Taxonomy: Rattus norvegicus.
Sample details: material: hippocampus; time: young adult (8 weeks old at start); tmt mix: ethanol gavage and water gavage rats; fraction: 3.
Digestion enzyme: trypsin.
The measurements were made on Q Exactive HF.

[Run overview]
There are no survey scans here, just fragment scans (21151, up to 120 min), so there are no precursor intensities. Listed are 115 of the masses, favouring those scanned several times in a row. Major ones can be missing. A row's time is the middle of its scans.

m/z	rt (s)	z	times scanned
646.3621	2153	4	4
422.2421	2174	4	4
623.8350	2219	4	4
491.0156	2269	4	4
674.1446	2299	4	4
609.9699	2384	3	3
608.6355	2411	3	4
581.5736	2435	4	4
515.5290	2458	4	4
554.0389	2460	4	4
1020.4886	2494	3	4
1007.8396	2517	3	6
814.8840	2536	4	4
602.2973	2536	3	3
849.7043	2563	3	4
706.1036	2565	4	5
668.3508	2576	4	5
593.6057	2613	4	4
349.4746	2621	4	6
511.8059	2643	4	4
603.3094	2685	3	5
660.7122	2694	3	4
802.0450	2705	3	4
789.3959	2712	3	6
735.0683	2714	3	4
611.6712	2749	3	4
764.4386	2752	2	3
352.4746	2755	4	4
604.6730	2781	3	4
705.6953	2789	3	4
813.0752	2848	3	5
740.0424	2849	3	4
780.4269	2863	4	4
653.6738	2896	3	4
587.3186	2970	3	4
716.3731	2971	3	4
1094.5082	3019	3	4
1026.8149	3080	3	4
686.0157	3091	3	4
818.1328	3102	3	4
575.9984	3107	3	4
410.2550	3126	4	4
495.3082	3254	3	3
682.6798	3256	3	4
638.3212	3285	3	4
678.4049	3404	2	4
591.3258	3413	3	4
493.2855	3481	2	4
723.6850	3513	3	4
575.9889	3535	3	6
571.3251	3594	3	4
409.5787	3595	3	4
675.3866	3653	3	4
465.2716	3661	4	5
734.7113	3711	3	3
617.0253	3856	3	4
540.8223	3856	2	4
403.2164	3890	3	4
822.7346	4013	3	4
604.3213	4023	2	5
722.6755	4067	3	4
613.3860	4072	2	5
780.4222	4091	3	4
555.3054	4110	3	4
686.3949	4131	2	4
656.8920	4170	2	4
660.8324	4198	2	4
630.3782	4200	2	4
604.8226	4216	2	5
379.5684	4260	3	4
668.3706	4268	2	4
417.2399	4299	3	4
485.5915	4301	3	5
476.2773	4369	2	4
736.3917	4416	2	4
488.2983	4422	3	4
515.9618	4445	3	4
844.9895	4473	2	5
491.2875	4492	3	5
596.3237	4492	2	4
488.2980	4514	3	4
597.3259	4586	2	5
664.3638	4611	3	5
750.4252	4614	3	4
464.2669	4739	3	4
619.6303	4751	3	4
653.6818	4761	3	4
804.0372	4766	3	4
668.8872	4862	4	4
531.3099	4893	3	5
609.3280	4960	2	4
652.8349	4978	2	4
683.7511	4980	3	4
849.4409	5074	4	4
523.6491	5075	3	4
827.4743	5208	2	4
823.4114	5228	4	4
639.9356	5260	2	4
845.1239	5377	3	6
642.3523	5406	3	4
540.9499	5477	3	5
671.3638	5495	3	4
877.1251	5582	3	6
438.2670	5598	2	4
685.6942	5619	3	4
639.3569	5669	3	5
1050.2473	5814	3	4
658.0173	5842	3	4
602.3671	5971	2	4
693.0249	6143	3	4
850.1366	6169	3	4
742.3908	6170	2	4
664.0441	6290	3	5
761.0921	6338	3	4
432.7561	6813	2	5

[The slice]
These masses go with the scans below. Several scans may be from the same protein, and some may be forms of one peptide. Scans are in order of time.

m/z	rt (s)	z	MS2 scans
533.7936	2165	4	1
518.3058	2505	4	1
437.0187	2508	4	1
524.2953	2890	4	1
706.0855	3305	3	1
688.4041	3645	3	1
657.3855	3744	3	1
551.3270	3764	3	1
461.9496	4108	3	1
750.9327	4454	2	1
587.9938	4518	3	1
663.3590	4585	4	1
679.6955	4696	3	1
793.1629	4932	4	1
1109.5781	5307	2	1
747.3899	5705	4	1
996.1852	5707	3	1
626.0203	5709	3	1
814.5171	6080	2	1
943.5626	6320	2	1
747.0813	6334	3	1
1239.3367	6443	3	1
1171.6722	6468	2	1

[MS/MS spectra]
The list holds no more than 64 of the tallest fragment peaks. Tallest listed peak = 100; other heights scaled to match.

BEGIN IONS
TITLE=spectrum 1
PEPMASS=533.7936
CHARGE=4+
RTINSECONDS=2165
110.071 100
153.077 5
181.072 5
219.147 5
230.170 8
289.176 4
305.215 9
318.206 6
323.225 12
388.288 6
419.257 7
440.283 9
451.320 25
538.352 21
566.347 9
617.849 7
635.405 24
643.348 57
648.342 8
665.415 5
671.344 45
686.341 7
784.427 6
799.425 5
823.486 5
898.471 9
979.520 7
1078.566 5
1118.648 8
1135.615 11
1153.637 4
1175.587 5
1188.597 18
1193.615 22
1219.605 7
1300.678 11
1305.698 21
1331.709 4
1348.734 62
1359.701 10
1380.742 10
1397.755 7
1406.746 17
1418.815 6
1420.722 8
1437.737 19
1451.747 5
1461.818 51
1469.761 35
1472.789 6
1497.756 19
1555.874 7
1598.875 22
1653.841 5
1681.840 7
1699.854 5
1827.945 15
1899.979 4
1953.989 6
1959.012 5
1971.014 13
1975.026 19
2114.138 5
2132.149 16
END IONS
Fragment annotation: 110.071 = immonium H | 1348.734 = y_9 | 643.348 = a_3 | 1461.818 = y_10 | 671.344 = b_3 | 1469.761 = a_10 | 451.320 = y_1 | 635.405 = y_3 | 1598.875 = y_11 | 538.352 = y_2 | 1497.756 = b_10 | 2132.149 = parent | 1135.615 = y_7 | 305.215 = tag ion | 898.471 = b_5 | 979.520 = y_6 | 617.849 = y_8^2 | 1681.840 = b_12 | 419.257 = b_1 | 318.206 = y_3^2 | 784.427 = b_4 | 1653.841 = a_12 | 1331.709 = y_9-NH3 | 1153.637 = b_7
ID: (tmtpro)-NDHLNVRPSC(cam)PSK(tmtpro) 0.99
Source protein: A-kinase anchor protein SPHKAP (Sphkap, P0C6C0)

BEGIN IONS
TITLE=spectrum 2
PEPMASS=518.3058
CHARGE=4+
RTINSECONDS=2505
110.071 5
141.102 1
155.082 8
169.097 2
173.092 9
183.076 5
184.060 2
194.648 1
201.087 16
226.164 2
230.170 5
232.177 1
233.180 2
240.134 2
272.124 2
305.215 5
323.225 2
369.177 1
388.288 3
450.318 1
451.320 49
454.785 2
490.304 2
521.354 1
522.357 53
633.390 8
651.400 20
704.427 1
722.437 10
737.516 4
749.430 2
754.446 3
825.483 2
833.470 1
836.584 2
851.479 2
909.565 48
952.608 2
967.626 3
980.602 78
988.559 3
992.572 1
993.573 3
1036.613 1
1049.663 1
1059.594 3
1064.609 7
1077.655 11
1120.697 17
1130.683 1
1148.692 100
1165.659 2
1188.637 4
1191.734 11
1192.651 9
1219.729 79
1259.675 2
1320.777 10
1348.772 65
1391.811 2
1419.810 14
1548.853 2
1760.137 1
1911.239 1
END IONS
Fragment annotation: 1148.692 = b_6 | 1219.729 = b_7 | 980.602 = b_4 | 1348.772 = b_8 | 522.357 = y_2 | 451.320 = y_1 | 909.565 = b_3 | 651.400 = y_3 | 1120.697 = a_6 | 201.087 = int AE | 1419.810 = b_9 | 1077.655 = b_5 | 1191.734 = a_7 | 1320.777 = a_8 | 722.437 = y_4 | 173.092 = int AE-CO | 633.390 = y_3-H2O | 305.215 = tag ion | 183.076 = int AE-H2O | 737.516 = b_1 | 1548.853 = b_10 | 952.608 = a_4 | 226.164 = y_1^2 | 169.097 = int AP | 1391.811 = a_9 | 272.124 = int AAE | 851.479 = y_5 | 240.134 = int APA | 833.470 = y_5-H2O | 704.427 = y_4-H2O | 369.177 = int PAAE | 1130.683 = b_6-H2O | 1049.663 = a_5 | 141.102 = int AP-CO
ID: (tmtpro)-K(tmtpro)GDAPAAEAEAK(tmtpro) 0.99
Source protein: Neuromodulin (Gap43, P07936)

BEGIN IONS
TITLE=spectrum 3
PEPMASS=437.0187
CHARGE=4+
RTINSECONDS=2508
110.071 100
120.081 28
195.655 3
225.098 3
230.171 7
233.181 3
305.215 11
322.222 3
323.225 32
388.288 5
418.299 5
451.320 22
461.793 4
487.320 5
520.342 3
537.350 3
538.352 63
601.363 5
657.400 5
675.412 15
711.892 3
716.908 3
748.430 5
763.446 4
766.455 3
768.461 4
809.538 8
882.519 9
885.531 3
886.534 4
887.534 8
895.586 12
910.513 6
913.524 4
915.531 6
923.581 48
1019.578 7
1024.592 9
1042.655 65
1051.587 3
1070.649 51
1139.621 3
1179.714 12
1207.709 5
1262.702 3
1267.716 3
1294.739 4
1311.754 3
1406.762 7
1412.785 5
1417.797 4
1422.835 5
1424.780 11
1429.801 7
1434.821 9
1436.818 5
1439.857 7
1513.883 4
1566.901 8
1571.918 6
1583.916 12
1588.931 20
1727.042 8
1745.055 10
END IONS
Fragment annotation: 110.071 = immonium H | 1042.655 = a_4 | 538.352 = y_2 | 1070.649 = b_4 | 923.581 = b_3 | 120.081 = immonium F | 451.320 = y_1 | 675.412 = y_3 | 1179.714 = a_5 | 895.586 = a_3 | 305.215 = tag ion | 1745.055 = parent | 657.400 = y_3-H2O | 1207.709 = b_5 | 1294.739 = b_6 | 225.098 = int HS | 520.342 = y_2-H2O
ID: (tmtpro)-EGK(tmtpro)FHSK(tmtpro) 0.95
Source protein: RNA binding motif protein 34, pseudogene 1 (Rbm34-ps1, A0A8I5ZZE4)

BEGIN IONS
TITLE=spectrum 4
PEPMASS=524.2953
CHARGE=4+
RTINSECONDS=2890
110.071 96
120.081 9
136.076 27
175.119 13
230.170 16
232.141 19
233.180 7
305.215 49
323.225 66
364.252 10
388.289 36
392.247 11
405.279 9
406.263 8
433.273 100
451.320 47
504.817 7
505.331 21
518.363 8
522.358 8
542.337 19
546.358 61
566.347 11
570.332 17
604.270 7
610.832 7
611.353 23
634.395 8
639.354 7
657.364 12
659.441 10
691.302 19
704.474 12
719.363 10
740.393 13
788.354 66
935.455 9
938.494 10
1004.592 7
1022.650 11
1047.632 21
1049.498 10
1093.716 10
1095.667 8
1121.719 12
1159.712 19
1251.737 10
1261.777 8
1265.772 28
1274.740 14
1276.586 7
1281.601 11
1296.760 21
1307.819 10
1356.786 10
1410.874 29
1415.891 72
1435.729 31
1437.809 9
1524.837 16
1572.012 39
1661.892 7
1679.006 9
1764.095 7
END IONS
Fragment annotation: 433.273 = b_1 | 110.071 = immonium H | 305.215 = tag ion | 136.076 = immonium Y | 542.337 = a_2 | 1159.712 = y_7 | 570.332 = b_2 | 1524.837 = y_10 | 1274.740 = y_8 | 175.119 = y_1 | 704.474 = y_3 | 657.364 = b_3 | 1049.498 = b_6 | 405.279 = a_1 | 935.455 = b_5 | 1437.809 = y_9 | 639.354 = b_3-H2O | 1661.892 = y_11
ID: (tmtpro)-QHSYDNILDK(tmtpro)PR 0.99
Source protein: Glutamate receptor ionotropic, NMDA 2A (Grin2a, Q00959)

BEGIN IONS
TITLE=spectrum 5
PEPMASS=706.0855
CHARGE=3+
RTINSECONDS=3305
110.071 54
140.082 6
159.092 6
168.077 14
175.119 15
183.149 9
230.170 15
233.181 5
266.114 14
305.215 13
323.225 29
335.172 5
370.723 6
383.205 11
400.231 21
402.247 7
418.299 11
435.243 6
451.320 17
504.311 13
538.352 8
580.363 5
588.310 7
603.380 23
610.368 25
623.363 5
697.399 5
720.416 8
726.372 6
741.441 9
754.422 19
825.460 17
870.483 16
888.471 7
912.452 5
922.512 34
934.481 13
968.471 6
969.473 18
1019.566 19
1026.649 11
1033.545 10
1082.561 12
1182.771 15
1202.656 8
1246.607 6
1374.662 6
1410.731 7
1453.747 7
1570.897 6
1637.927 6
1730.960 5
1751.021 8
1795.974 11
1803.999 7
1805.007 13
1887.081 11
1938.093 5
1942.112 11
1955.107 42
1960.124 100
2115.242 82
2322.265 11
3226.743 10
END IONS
Fragment annotation: 603.380 = b_3 | 451.320 = y_1 | 1182.771 = y_5 | 934.481 = b_6 | 305.215 = tag ion | 418.299 = b_1 | 1570.897 = y_9 | 580.363 = y_2
ID: (tmtpro)-LQGSEDGLK(tmtpro)EK(tmtpro) 0.90
Source protein: RUN and FYVE domain containing 2 (Rufy2, A0A0G2K4D6)
Likely co-fragmented peptide: (tmtpro)-AQVHEYLGWHADNIR (3+, m/z 705.03): 175.119 = y_1 | 402.247 = y_3 | 504.311 = b_2 | 588.310 = y_5 | 968.471 = y_8 | 1202.656 = b_8

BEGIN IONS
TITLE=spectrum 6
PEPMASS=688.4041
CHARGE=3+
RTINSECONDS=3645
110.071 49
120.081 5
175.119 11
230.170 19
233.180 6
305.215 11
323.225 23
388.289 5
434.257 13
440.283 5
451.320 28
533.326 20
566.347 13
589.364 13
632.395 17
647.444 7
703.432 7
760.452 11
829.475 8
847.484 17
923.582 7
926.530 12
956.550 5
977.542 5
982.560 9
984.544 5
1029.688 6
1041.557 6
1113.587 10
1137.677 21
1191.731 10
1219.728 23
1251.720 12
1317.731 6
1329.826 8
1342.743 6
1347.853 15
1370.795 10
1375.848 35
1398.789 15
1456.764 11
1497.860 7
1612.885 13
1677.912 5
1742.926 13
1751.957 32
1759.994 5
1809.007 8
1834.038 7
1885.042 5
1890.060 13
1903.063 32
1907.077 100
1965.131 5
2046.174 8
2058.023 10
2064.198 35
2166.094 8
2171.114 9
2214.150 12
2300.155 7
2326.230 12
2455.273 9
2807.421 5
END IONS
Fragment annotation: 451.320 = y_1 | 1137.677 = b_5 | 1398.789 = b_7 | 566.347 = y_2 | 1612.885 = b_9 | 926.530 = y_5 | 1251.720 = b_6 | 305.215 = tag ion | 1370.795 = a_7 | 1497.860 = b_8 | 923.582 = b_3 | 1041.557 = y_6 | 120.081 = immonium F
ID: (tmtpro)-GK(tmtpro)EVDNFVDK(tmtpro) 0.99
Source protein: Coatomer subunit delta (Arcn1, Q66H80)

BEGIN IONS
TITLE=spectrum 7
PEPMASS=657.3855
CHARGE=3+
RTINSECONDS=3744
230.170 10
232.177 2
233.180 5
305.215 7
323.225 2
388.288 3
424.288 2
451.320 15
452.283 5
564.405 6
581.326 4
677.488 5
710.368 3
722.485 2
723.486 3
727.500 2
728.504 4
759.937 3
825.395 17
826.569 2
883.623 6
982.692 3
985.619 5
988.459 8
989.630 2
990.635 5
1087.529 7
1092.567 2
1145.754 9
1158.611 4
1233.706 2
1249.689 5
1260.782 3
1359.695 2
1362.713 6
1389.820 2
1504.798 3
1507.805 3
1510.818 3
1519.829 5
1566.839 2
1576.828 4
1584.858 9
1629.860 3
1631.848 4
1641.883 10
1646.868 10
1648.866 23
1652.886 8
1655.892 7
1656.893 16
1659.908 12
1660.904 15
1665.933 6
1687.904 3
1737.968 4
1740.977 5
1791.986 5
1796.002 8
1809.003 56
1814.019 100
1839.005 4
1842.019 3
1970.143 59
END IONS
Fragment annotation: 1970.143 = parent | 825.395 = b_4 | 451.320 = y_1 | 1145.754 = y_4 | 988.459 = b_5 | 1087.529 = b_6 | 305.215 = tag ion | 883.623 = y_2 | 452.283 = b_1 | 1519.829 = b_7 | 581.326 = b_2 | 982.692 = y_3 | 710.368 = b_3 | 759.937 = y_7^2 | 1260.782 = y_5 | 1389.820 = y_6 | 424.288 = a_1
ID: (tmtpro)-FEEDYVK(tmtpro)K(tmtpro) 0.99
Source protein: Sulfotransferase 1 family member D1 (Sult1d1, G3V9R3)

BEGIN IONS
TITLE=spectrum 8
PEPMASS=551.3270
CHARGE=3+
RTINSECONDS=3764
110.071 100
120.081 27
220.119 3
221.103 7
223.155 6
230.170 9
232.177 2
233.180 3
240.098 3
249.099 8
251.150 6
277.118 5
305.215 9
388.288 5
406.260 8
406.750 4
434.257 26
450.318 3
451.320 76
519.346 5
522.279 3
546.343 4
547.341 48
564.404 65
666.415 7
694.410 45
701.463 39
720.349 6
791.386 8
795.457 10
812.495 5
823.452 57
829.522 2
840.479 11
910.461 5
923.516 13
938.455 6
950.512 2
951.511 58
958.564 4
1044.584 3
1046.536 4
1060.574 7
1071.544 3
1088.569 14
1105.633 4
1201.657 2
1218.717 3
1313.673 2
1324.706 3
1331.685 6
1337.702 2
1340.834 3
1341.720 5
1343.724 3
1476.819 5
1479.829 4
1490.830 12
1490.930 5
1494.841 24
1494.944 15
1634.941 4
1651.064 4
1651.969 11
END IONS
Fragment annotation: 110.071 = immonium H | 451.320 = y_1 | 564.404 = y_2 | 951.511 = b_5 | 823.452 = b_4 | 547.341 = b_2 | 694.410 = b_3 | 701.463 = y_3 | 120.081 = immonium F | 434.257 = b_1 | 1088.569 = b_6 | 923.516 = a_5 | 1651.969 = parent | 795.457 = a_4 | 305.215 = tag ion | 406.260 = a_1 | 666.415 = a_3 | 1060.574 = a_6 | 223.155 = int HL-CO | 251.150 = int HL | 812.495 = y_4-NH3 | 519.346 = a_2 | 277.118 = int FE | 406.750 = y_4-NH3^2 | 958.564 = y_5 | 1105.633 = y_6 | 1218.717 = y_7 | 1071.544 = b_6-NH3 | 1201.657 = b_7 | 829.522 = y_4
ID: (tmtpro)-EIFEQHLK(tmtpro) 0.99
Source protein: Mitochondrial inner membrane m-AAA protease component paraplegin (Spg7, Q7TT47)

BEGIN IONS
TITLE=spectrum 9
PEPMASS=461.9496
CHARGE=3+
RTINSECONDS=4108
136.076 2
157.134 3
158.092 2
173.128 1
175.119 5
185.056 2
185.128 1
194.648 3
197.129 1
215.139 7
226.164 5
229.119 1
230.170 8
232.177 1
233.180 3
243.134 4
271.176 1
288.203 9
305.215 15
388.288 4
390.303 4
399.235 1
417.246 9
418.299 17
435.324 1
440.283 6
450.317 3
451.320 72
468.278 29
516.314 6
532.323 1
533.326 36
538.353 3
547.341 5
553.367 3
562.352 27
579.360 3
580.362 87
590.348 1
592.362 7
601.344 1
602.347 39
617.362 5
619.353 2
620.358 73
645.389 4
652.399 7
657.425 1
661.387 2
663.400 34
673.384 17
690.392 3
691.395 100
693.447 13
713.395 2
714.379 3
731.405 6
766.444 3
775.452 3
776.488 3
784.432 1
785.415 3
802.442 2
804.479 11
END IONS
Fragment annotation: 691.395 = b_4 | 580.362 = y_2 | 620.358 = b_3 | 451.320 = y_1 | 602.347 = b_3-H2O | 533.326 = b_2 | 663.400 = a_4 | 562.352 = y_2-H2O | 418.299 = b_1 | 673.384 = b_4-H2O | 305.215 = tag ion | 693.447 = y_3 | 804.479 = b_5 | 215.139 = int LE-CO | 592.362 = a_3 | 226.164 = y_1^2 | 243.134 = int LE | 390.303 = a_1 | 157.134 = int AL-CO | 776.488 = a_5 | 185.128 = int AL
ID: (tmtpro)-LDSALEK(tmtpro) 0.99
Source protein: AFG3 like matrix AAA peptidase subunit 2 (Afg3l2, F1LN92)

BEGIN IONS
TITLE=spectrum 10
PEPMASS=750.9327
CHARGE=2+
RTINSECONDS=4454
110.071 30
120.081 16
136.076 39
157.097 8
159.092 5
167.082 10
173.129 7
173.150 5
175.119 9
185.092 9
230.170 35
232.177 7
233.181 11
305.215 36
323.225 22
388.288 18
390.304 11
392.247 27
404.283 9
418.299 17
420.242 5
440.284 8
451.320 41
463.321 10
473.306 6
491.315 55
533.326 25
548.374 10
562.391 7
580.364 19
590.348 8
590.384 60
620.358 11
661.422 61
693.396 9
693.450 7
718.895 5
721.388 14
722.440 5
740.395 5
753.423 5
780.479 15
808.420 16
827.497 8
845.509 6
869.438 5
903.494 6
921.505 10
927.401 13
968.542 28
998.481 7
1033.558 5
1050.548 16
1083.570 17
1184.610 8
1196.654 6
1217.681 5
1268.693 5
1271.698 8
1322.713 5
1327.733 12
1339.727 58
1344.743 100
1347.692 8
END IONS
Fragment annotation: 451.320 = y_1 | 305.215 = tag ion | 968.542 = y_6 | 533.326 = b_2 | 580.364 = y_2 | 1083.570 = y_7 | 418.299 = b_1 | 808.420 = b_5 | 1050.548 = b_7 | 780.479 = y_4 | 721.388 = b_4 | 390.304 = a_1 | 921.505 = b_6 | 693.396 = a_4 | 590.348 = b_3 | 693.450 = y_3 | 903.494 = b_6-H2O
ID: (tmtpro)-IN(deam)GMSIEK(tmtpro) 0.99
Source protein: Neural cell adhesion molecule L1 (L1cam, Q05695)

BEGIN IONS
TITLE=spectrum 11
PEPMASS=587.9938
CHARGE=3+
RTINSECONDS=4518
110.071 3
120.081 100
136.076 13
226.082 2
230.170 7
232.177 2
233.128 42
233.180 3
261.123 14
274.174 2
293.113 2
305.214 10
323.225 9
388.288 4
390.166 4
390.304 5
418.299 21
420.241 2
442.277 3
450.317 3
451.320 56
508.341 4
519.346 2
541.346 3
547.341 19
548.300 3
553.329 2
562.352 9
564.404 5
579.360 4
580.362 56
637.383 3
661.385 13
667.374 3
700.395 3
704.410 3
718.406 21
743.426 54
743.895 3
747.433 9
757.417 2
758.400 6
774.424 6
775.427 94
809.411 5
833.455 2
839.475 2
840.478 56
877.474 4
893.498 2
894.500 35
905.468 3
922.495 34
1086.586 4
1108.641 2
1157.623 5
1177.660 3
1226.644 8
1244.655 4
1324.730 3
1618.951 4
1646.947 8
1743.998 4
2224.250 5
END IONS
Fragment annotation: 120.081 = immonium F | 775.427 = b_5 | 840.478 = y_4 | 451.320 = y_1 | 580.362 = y_2 | 743.426 = y_3 | 233.128 = int PY-CO | 894.500 = a_6 | 922.495 = b_6 | 718.406 = b_4 | 418.299 = b_1 | 547.341 = b_2 | 261.123 = int PY | 136.076 = immonium Y | 661.385 = b_3 | 305.214 = tag ion | 747.433 = a_5 | 562.352 = y_2-H2O | 758.400 = b_5-NH3 | 390.304 = a_1 | 390.166 = int PYE | 700.395 = b_4-H2O | 905.468 = b_6-NH3 | 757.417 = b_5-H2O | 519.346 = a_2 | 293.113 = int YE
ID: (tmtpro)-LENGGFPYEK(tmtpro) 0.99
Source protein: Migration and invasion enhancer 1 (Mien1, D3ZSU7)

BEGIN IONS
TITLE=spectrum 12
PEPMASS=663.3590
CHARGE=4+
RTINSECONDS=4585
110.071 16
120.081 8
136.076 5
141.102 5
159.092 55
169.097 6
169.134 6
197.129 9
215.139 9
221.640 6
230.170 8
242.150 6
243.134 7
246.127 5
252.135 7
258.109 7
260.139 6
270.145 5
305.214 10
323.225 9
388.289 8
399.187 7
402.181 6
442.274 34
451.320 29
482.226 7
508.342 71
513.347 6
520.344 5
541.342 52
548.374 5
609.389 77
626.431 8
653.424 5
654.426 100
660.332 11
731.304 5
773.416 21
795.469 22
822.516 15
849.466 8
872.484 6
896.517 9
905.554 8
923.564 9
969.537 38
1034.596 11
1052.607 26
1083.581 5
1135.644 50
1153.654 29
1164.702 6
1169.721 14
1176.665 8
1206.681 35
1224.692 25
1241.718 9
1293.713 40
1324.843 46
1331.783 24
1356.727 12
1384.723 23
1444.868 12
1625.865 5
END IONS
Fragment annotation: 654.426 = b_3 | 609.389 = y_3 | 508.342 = y_2 | 159.092 = immonium W | 541.342 = b_2 | 1135.644 = b_8-H2O | 1206.681 = b_9-H2O | 442.274 = b_1 | 451.320 = y_1 | 1153.654 = b_8 | 1052.607 = b_7 | 1224.692 = b_9 | 1384.723 = b_10 | 795.469 = y_4 | 110.071 = immonium H | 822.516 = b_5 | 1356.727 = a_10 | 1034.596 = b_7-H2O | 305.214 = tag ion | 896.517 = y_5 | 923.564 = b_6 | 905.554 = b_6-H2O | 626.431 = a_3 | 258.109 = int QE | 399.187 = int PATE | 252.135 = int PAT-H2O | 169.097 = int PA | 513.347 = a_2 | 242.150 = int LQ | 221.640 = b_1^2 | 402.181 = int C(cam)LQ | 270.145 = int PAT | 141.102 = int PA-CO | 1625.865 = b_12
ID: (tmtpro)-HVLPATETAC(cam)LQETWTGK(tmtpro) 0.99
Source protein: Canopy 4 homolog (Zebrafish) (Cnpy4, B1WC84)

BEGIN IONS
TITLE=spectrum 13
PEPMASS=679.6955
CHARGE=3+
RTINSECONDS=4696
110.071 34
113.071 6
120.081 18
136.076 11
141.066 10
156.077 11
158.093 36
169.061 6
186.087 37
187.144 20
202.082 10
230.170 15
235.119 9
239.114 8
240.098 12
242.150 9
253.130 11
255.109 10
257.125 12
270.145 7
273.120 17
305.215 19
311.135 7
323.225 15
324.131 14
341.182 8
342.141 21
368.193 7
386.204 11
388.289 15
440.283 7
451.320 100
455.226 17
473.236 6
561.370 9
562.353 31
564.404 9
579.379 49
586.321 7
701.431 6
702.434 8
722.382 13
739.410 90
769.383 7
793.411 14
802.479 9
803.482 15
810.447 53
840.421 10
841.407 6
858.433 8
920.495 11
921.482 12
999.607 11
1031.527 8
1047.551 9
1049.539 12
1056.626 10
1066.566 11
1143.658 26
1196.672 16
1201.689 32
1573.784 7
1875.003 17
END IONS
Fragment annotation: 451.320 = y_1 | 739.410 = y_3 | 810.447 = y_4 | 579.379 = y_2 | 186.087 = b_2 | 158.093 = a_2 | 562.353 = y_2-NH3 | 342.141 = b_4-H2O | 305.215 = tag ion | 273.120 = b_3 | 455.226 = b_5-H2O | 722.382 = y_3-NH3 | 921.482 = y_5-NH3 | 1049.539 = y_6-NH3 | 257.125 = int QQ | 1066.566 = y_6 | 386.204 = int LNSA | 840.421 = b_9-H2O | 202.082 = int NS | 255.109 = b_3-H2O | 561.370 = y_2-H2O | 242.150 = int IQ | 858.433 = b_9 | 769.383 = b_8-H2O | 586.321 = b_6 | 473.236 = b_5 | 169.061 = b_2-NH3 | 841.407 = b_9-NH3
ID: NASSILNSAIQQAC(cam)QK(tmtpro) 0.99
Source protein: A-kinase anchor protein SPHKAP (Sphkap, P0C6C0)

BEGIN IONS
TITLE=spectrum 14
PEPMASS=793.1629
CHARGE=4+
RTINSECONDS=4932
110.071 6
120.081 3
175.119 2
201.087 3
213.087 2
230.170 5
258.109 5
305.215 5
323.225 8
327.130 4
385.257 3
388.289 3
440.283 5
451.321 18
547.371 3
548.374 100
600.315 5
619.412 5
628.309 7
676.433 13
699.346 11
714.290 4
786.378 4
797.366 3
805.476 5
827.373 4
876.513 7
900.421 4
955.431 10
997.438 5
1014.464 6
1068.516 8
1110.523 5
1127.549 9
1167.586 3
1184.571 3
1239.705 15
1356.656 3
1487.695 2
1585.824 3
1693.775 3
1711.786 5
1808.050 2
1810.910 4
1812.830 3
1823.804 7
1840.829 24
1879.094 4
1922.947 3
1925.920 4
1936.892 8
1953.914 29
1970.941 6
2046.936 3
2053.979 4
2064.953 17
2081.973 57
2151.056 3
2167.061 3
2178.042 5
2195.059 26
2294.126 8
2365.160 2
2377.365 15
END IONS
Fragment annotation: 548.374 = y_2 | 2081.973 = b_16 | 1953.914 = b_15 | 2195.059 = b_17 | 1840.829 = b_14 | 451.321 = y_1 | 2064.953 = b_16-NH3 | 676.433 = y_4 | 699.346 = b_3 | 1127.549 = b_7 | 2294.126 = b_18 | 1936.892 = b_15-NH3 | 1823.804 = b_14-NH3 | 628.309 = b_2 | 876.513 = y_6 | 1014.464 = b_6 | 110.071 = immonium H | 258.109 = int AEG | 1110.523 = b_7-NH3 | 619.412 = y_3 | 2178.042 = b_17-NH3 | 997.438 = b_6-NH3 | 805.476 = y_5 | 1711.786 = b_13 | 600.315 = a_2 | 305.215 = tag ion | 2053.979 = a_16 | 1925.920 = a_15 | 786.378 = b_4 | 900.421 = b_5 | 2167.061 = a_17 | 1812.830 = a_14 | 201.087 = int AE | 1356.656 = b_10 | 1184.571 = b_8 | 1693.775 = b_13-H2O | 2365.160 = b_19 | 1487.695 = b_11
ID: (tmtpro)-C(cam)YASNNLGTAMSHEIQLVAEGAPK(tmtpro) 0.99
Source protein: Neural cell adhesion molecule L1 (L1cam, Q05695)

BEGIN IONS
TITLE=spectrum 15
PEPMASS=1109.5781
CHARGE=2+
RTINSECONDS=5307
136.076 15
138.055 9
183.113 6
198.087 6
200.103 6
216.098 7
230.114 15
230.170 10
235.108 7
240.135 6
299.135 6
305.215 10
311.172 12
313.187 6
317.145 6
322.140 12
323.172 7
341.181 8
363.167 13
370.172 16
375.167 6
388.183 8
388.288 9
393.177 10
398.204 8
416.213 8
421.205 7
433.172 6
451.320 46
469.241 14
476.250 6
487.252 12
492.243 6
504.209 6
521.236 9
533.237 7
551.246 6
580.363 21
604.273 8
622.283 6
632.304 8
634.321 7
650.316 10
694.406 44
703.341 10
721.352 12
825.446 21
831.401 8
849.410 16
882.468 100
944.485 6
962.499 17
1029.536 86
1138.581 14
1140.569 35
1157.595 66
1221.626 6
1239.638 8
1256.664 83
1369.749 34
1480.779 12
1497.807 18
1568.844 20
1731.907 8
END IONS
Fragment annotation: 882.468 = y_5 | 1029.536 = y_6 | 1256.664 = y_8 | 1157.595 = y_7 | 451.320 = y_1 | 694.406 = y_3 | 1140.569 = y_7-NH3 | 1369.749 = y_9 | 580.363 = y_2 | 825.446 = y_4 | 1568.844 = y_11 | 1497.807 = y_10 | 962.499 = b_9 | 849.410 = b_8 | 136.076 = immonium Y | 230.114 = int TQ | 469.241 = b_5-H2O | 363.167 = int YAQ | 721.352 = b_7 | 1480.779 = y_10-NH3 | 322.140 = int SAY | 487.252 = b_5 | 311.172 = b_3-H2O | 305.215 = tag ion | 650.316 = b_6 | 393.177 = int SAYA | 703.341 = b_7-H2O | 416.213 = b_4 | 1731.907 = y_12 | 632.304 = b_6-H2O | 831.401 = b_8-H2O | 1239.638 = y_8-NH3 | 388.183 = int TQSA | 398.204 = b_4-H2O | 216.098 = int QS | 235.108 = int AY | 944.485 = b_9-H2O | 313.187 = int AQI | 299.135 = int TQS-H2O | 183.113 = b_2-H2O | 198.087 = int QS-H2O | 200.103 = int AQ | 476.250 = int YAQI | 317.145 = int TQS
ID: VTQSAYAQIVQFGMNEK(tmtpro) 0.99
Source protein: AFG3 like matrix AAA peptidase subunit 2 (Afg3l2, F1LN92)

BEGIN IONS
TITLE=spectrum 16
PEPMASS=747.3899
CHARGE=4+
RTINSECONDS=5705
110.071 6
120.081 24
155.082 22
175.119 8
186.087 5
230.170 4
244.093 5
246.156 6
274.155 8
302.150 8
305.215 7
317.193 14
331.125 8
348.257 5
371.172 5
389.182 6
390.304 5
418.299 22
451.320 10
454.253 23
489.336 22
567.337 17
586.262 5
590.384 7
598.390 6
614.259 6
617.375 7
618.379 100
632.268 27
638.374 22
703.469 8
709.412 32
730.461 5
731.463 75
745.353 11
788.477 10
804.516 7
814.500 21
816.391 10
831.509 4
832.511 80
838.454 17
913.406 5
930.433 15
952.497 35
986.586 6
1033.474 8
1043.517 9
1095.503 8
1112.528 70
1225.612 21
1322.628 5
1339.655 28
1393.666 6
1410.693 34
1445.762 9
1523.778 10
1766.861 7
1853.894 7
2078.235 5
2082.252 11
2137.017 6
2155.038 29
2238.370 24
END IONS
Fragment annotation: 618.379 = b_3 | 832.511 = b_5 | 731.463 = b_4 | 1112.528 = y_10 | 952.497 = y_9 | 1410.693 = y_13 | 709.412 = y_7 | 2155.038 = y_21 | 1339.655 = y_12 | 120.081 = immonium F | 454.253 = y_4 | 638.374 = y_6 | 155.082 = int PG | 418.299 = b_1 | 489.336 = b_2 | 1225.612 = y_11 | 814.500 = b_5-H2O | 838.454 = y_8 | 567.337 = y_5 | 317.193 = y_3 | 1523.778 = y_14 | 1445.762 = b_12-H2O | 175.119 = y_1 | 302.150 = int PGF | 1095.503 = y_10-NH3 | 703.469 = a_4 | 331.125 = int SGAD | 1766.861 = y_17 | 590.384 = a_3 | 1853.894 = y_18 | 804.516 = a_5 | 305.215 = tag ion | 110.071 = immonium H | 389.182 = int PGFS | 2137.017 = y_21-H2O | 986.586 = b_7 | 246.156 = y_2 | 1393.666 = y_13-NH3 | 390.304 = a_1 | 244.093 = int NE | 1322.628 = y_12-NH3 | 186.087 = int AN
ID: (tmtpro)-LAELTPGFSGADIANIC(cam)NEAALHAAR 0.99
Source protein: Mitochondrial inner membrane m-AAA protease component paraplegin (Spg7, Q7TT47)

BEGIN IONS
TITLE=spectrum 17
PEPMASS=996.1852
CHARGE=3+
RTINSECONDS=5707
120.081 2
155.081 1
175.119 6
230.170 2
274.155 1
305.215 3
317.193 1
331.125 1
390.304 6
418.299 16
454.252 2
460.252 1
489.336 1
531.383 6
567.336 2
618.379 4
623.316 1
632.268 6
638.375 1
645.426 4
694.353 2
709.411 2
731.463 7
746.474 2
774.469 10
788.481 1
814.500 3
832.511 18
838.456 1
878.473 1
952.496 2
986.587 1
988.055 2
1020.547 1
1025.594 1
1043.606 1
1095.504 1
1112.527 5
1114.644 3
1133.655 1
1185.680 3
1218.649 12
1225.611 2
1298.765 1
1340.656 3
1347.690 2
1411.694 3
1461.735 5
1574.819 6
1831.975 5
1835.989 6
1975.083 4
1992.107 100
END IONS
The same neutral mass as scan 16, in a different charge state and at about the same time. The peaks in common include scan 16's y_4, y_5, y_6, y_7, y_8, y_9, y_10 and y_11.
Fragment annotation: 832.511 = b_5 | 418.299 = b_1 | 731.463 = b_4 | 175.119 = y_1 | 390.304 = a_1 | 1112.527 = y_10 | 618.379 = b_3 | 305.215 = tag ion | 814.500 = b_5-H2O | 709.411 = y_7 | 454.252 = y_4 | 952.496 = y_9 | 120.081 = immonium F | 1225.611 = y_11 | 567.336 = y_5 | 638.375 = y_6 | 317.193 = y_3 | 489.336 = b_2 | 986.587 = b_7 | 1133.655 = b_8 | 331.125 = int SGAD | 1095.504 = y_10-NH3 | 838.456 = y_8
ID: (tmtpro)-LAELTPGFSGADIANIC(cam)NEAALHAAR 0.99
Source protein: Mitochondrial inner membrane m-AAA protease component paraplegin (Spg7, Q7TT47)
Likely co-fragmented peptide: (tmtpro)-IINEPTAAAIAYGLDR (2+, m/z 996.56): 460.252 = y_4 | 531.383 = b_2 | 623.316 = y_5 | 645.426 = b_3 | 694.353 = y_6 | 774.469 = b_4 | 878.473 = y_8 | 1020.547 = y_10 | 1043.606 = b_7 | 1114.644 = b_8 | 1185.680 = b_9 | 1218.649 = y_12 | 1298.765 = b_10 | 1347.690 = y_13 | 1461.735 = y_14 | 1574.819 = y_15

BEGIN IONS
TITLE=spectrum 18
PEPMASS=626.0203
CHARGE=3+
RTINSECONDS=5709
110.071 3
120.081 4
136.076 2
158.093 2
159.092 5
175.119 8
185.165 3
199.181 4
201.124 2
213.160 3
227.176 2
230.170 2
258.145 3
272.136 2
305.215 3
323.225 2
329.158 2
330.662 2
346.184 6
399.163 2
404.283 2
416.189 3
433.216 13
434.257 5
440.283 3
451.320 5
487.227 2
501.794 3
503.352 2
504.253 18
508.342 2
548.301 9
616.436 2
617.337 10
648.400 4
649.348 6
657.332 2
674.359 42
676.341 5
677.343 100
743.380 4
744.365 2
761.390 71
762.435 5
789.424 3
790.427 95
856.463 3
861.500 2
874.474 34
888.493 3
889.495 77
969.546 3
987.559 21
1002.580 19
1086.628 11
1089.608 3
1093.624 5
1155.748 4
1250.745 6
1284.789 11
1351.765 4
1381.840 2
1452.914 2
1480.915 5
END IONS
Fragment annotation: 677.343 = b_3 | 790.427 = b_4 | 889.495 = b_5 | 761.390 = y_8 | 674.359 = y_7 | 874.474 = y_9 | 987.559 = y_10 | 1002.580 = b_6 | 504.253 = y_5 | 433.216 = y_4 | 1086.628 = y_11 | 617.337 = y_6 | 548.301 = b_2 | 175.119 = y_1 | 649.348 = a_3 | 346.184 = y_3 | 434.257 = b_1 | 762.435 = a_4 | 743.380 = y_8-H2O | 199.181 = int LL-CO | 185.165 = int IV-CO | 416.189 = y_4-NH3 | 305.215 = tag ion | 969.546 = y_10-H2O | 213.160 = int IV | 258.145 = int LSG | 856.463 = y_9-H2O | 861.500 = a_5 | 744.365 = y_8-NH3 | 201.124 = int LS | 657.332 = y_7-NH3 | 487.227 = y_5-NH3 | 272.136 = y_2-NH3 | 158.093 = y_1-NH3 | 329.158 = y_3-NH3 | 227.176 = int LL
ID: (tmtpro)-ENEIVLLSGLASGNR 0.99
Source protein: A-kinase anchor protein SPHKAP (Sphkap, P0C6C0)

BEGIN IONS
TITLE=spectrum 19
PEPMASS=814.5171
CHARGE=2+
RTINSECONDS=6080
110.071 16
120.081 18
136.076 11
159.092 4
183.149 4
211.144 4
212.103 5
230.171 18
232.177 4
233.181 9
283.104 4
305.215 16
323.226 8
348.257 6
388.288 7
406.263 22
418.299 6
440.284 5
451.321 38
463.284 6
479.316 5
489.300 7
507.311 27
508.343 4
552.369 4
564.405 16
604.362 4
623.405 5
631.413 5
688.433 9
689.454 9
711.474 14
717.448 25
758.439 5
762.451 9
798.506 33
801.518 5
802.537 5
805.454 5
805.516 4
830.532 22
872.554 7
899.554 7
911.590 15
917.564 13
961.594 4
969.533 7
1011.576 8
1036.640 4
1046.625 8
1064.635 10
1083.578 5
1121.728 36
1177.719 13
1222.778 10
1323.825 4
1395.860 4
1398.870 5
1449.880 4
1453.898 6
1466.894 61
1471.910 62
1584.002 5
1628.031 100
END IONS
Fragment annotation: 1628.031 = parent | 451.321 = y_1 | 1121.728 = y_7 | 798.506 = y_4 | 507.311 = b_2 | 717.448 = b_4 | 406.263 = b_1 | 830.532 = b_5 | 120.081 = immonium F | 305.215 = tag ion | 564.405 = y_2 | 911.590 = y_5 | 711.474 = y_3 | 1177.719 = b_8 | 917.564 = b_6 | 1064.635 = b_7 | 1222.778 = y_8 | 689.454 = a_4 | 1046.625 = b_7-H2O | 899.554 = b_6-H2O | 489.300 = b_2-H2O | 802.537 = a_5 | 479.316 = a_2 | 805.516 = parent-H2O^2 | 604.362 = b_3 | 183.149 = int PL-CO | 1036.640 = a_7 | 211.144 = int PL
ID: (tmtpro)-TTPLLSFLK(tmtpro) 0.99
Source protein: UPF3B, regulator of nonsense mediated mRNA decay (Upf3b, A0A0U1RRP3)

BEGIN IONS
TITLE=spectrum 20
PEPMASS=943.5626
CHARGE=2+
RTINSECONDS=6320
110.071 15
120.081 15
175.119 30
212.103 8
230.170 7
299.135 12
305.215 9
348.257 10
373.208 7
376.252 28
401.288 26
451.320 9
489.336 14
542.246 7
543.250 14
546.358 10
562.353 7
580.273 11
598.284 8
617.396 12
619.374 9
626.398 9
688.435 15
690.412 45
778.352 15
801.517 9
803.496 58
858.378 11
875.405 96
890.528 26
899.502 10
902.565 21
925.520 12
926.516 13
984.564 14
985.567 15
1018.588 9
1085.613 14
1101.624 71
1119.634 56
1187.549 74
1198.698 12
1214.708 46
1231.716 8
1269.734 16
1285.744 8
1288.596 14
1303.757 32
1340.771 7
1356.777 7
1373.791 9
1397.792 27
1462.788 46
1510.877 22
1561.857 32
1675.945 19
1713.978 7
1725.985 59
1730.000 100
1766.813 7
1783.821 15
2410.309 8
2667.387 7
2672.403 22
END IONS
Fragment annotation: 175.119 = y_1 | 376.252 = b_1 | 1397.792 = y_14 | 1510.877 = y_15 | 902.565 = b_7 | 1269.734 = y_12 | 120.081 = immonium F | 985.567 = y_9 isotope | 688.435 = b_5 | 1085.613 = y_10 | 489.336 = b_2 | 984.564 = y_9 | 617.396 = b_4 | 1198.698 = y_11 | 348.257 = a_1 | 546.358 = b_3 | 801.517 = b_6 | 626.398 = y_6 | 305.215 = tag ion | 1340.771 = y_13
ID: (tmtpro)-ALGAALTPFNPLAGLR 0.99
Source protein: 1-acylglycerol-3-phosphate O-acyltransferase ABHD5 (Abhd5, Q6QA69)

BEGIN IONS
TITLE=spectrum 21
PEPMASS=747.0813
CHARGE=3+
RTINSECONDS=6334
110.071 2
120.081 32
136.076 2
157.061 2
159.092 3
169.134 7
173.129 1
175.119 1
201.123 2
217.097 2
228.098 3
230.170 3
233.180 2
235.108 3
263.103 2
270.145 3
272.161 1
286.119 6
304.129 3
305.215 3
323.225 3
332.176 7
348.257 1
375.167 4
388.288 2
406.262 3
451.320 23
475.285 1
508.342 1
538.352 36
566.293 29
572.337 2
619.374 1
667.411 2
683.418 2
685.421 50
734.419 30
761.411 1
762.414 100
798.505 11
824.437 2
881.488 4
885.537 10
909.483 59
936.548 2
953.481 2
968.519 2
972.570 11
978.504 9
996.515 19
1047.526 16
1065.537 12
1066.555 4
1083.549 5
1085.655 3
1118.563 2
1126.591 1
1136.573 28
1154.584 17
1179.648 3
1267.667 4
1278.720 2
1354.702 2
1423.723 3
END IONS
Fragment annotation: 762.414 = b_4 | 909.483 = b_5 | 685.421 = y_3 | 538.352 = y_2 | 120.081 = immonium F | 734.419 = a_4 | 566.293 = b_2 | 1136.573 = b_8-H2O | 451.320 = y_1 | 996.515 = b_6 | 1154.584 = b_8 | 1065.537 = b_7-H2O | 972.570 = y_6 | 798.505 = y_4 | 885.537 = y_5 | 978.504 = b_6-H2O | 1083.549 = b_7 | 1267.667 = b_9 | 881.488 = a_5 | 305.215 = tag ion | 235.108 = int FS | 406.262 = b_1 | 1423.723 = b_11-H2O | 1085.655 = y_7 | 201.123 = int LS | 667.411 = y_3-H2O | 1354.702 = b_10 | 217.097 = int FS-H2O | 968.519 = a_6 | 173.129 = int LS-CO | 272.161 = int SAL | 1126.591 = a_8
ID: (tmtpro)-TC(cam)PVFSSALSSLFSK(tmtpro) 0.99
Source protein: Urea transporter 1 (Slc14a1, P97689)

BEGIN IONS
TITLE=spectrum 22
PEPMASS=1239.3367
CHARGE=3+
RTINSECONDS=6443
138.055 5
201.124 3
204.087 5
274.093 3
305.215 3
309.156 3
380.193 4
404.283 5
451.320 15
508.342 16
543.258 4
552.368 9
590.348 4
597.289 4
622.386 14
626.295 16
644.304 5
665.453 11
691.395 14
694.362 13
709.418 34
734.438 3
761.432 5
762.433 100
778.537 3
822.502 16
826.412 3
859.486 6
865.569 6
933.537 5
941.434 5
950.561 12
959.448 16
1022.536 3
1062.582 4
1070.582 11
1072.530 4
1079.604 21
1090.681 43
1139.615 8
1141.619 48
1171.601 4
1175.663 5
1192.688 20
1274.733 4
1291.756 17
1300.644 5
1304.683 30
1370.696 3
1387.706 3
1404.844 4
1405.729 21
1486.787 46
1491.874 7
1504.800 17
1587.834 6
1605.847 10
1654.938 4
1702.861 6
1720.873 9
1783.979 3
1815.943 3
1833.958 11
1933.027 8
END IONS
Fragment annotation: 762.433 = b_5 | 1141.619 = b_9 | 1486.787 = b_12-H2O | 709.418 = y_4 | 1304.683 = b_10 | 1079.604 = y_7 | 1405.729 = b_11 | 1192.688 = y_8 | 1291.756 = y_9 | 1504.800 = b_12 | 822.502 = y_5 | 508.342 = y_2 | 451.320 = y_1 | 622.386 = y_3 | 691.395 = b_4 | 950.561 = y_6 | 1833.958 = b_15 | 1070.582 = b_8 | 1605.847 = b_13 | 1720.873 = b_14 | 1933.027 = b_16 | 1491.874 = y_11 | 1587.834 = b_13-H2O | 1702.861 = b_14-H2O | 859.486 = b_6 | 933.537 = y_6-NH3 | 404.283 = b_1 | 644.304 = int PPNAYT | 1175.663 = y_8-NH3 | 1062.582 = y_7-NH3 | 380.193 = int APPN | 1404.844 = y_10 | 590.348 = b_3 | 1274.733 = y_9-NH3 | 543.258 = int PPNAY | 1654.938 = y_12 | 1783.979 = y_13 | 305.215 = tag ion | 309.156 = int PPN | 201.124 = int TV | 1815.943 = b_15-H2O | 734.438 = a_5
ID: (tmtpro)-VGETAPPNAYTVTDLVEYSIVIEQLSNGK(tmtpro) 0.99
Source protein: Dolichyl-diphosphooligosaccharide--protein glycosyltransferase 48 kDa subunit (Ddost, Q641Y0)

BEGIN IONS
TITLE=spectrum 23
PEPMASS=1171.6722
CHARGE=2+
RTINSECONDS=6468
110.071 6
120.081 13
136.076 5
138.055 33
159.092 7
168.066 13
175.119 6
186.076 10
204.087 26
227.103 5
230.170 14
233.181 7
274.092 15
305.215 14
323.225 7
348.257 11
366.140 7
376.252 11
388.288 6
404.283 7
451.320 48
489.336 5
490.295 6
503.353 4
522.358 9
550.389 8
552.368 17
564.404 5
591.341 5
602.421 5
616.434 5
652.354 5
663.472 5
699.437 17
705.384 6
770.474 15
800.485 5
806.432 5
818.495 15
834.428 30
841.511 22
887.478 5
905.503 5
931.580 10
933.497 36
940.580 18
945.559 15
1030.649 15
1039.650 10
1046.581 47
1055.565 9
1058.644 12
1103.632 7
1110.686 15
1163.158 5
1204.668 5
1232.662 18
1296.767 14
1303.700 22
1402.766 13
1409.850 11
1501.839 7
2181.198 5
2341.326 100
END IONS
Fragment annotation: 451.320 = y_1 | 1046.581 = b_7 | 933.497 = b_6 | 834.428 = b_5 | 1303.700 = b_9 | 841.511 = y_5 | 940.580 = y_6 | 1232.662 = b_8 | 699.437 = y_3 | 552.368 = y_2 | 770.474 = y_4 | 1110.686 = y_8 | 1296.767 = y_9 | 305.215 = tag ion | 120.081 = immonium F | 1402.766 = b_10 | 1409.850 = y_10 | 348.257 = a_1 | 376.252 = b_1 | 1039.650 = y_7 | 1501.839 = b_11 | 159.092 = immonium W | 705.384 = b_4 | 490.295 = b_2 | 1163.158 = parent-NH3^2 | 806.432 = a_5 | 591.341 = b_3 | 905.503 = a_6 | 1204.668 = a_8
ID: (tmtpro)-ANTNEVLWAVVAAFTK(tmtpro) 0.99
Source protein: Golgi phosphoprotein 3 (Golph3, Q9ERE4)

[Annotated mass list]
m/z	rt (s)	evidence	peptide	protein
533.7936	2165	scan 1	(tmtpro)-NDHLNVRPSC(cam)PSK(tmtpro)	Sphkap
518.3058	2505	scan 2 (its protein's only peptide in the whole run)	(tmtpro)-K(tmtpro)GDAPAAEAEAK(tmtpro)	Gap43 (rests on one peptide)
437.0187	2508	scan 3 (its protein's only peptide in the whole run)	(tmtpro)-EGK(tmtpro)FHSK(tmtpro)	Rbm34-ps1 (rests on one peptide)
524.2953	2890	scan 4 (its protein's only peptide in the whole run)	(tmtpro)-QHSYDNILDK(tmtpro)PR	Grin2a (rests on one peptide)
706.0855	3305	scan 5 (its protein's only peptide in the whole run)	(tmtpro)-LQGSEDGLK(tmtpro)EK(tmtpro)	Rufy2 (rests on one peptide)
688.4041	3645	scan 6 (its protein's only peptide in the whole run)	(tmtpro)-GK(tmtpro)EVDNFVDK(tmtpro)	Arcn1 (rests on one peptide)
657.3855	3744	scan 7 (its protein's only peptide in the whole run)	(tmtpro)-FEEDYVK(tmtpro)K(tmtpro)	Sult1d1 (rests on one peptide)
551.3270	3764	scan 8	(tmtpro)-EIFEQHLK(tmtpro)	Spg7
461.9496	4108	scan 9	(tmtpro)-LDSALEK(tmtpro)	Afg3l2
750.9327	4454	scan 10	(tmtpro)-IN(deam)GMSIEK(tmtpro)	L1cam
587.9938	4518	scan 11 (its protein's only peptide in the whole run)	(tmtpro)-LENGGFPYEK(tmtpro)	Mien1 (rests on one peptide)
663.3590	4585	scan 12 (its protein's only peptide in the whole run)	(tmtpro)-HVLPATETAC(cam)LQETWTGK(tmtpro)	Cnpy4 (rests on one peptide)
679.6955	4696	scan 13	NASSILNSAIQQAC(cam)QK(tmtpro)	Sphkap
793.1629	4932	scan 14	(tmtpro)-C(cam)YASNNLGTAMSHEIQLVAEGAPK(tmtpro)	L1cam
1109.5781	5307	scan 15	VTQSAYAQIVQFGMNEK(tmtpro)	Afg3l2
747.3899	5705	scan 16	(tmtpro)-LAELTPGFSGADIANIC(cam)NEAALHAAR	Spg7
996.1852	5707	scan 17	(tmtpro)-LAELTPGFSGADIANIC(cam)NEAALHAAR	Spg7
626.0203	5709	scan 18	(tmtpro)-ENEIVLLSGLASGNR	Sphkap
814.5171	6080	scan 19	(tmtpro)-TTPLLSFLK(tmtpro)	Upf3b
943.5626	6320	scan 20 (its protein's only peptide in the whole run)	(tmtpro)-ALGAALTPFNPLAGLR	Abhd5 (rests on one peptide)
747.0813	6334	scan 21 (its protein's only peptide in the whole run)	(tmtpro)-TC(cam)PVFSSALSSLFSK(tmtpro)	Slc14a1 (rests on one peptide)
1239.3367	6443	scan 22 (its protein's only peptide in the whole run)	(tmtpro)-VGETAPPNAYTVTDLVEYSIVIEQLSNGK(tmtpro)	Ddost (rests on one peptide)
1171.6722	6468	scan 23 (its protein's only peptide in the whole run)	(tmtpro)-ANTNEVLWAVVAAFTK(tmtpro)	Golph3 (rests on one peptide)

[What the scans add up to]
- Scans 1, 13 and 18: 3 peptides of A-kinase anchor protein SPHKAP (Sphkap, P0C6C0). These scans cover residues 123-137 and 1136-1164 of its 1683 residues.
- Scans 8, 16 and 17: 2 peptides of Mitochondrial inner membrane m-AAA protease component paraplegin (Spg7, Q7TT47). These scans cover residues 487-494 and 509-534 of its 781 residues.
- Scans 9 and 15: 2 peptides of AFG3 like matrix AAA peptidase subunit 2 (Afg3l2, F1LN92). These scans cover residues 495-501 and 652-668 of its 802 residues.
- Scans 10 and 14: 2 peptides of Neural cell adhesion molecule L1 (L1cam, Q05695). These scans cover residues 113-136 and 367-374 of its 1259 residues.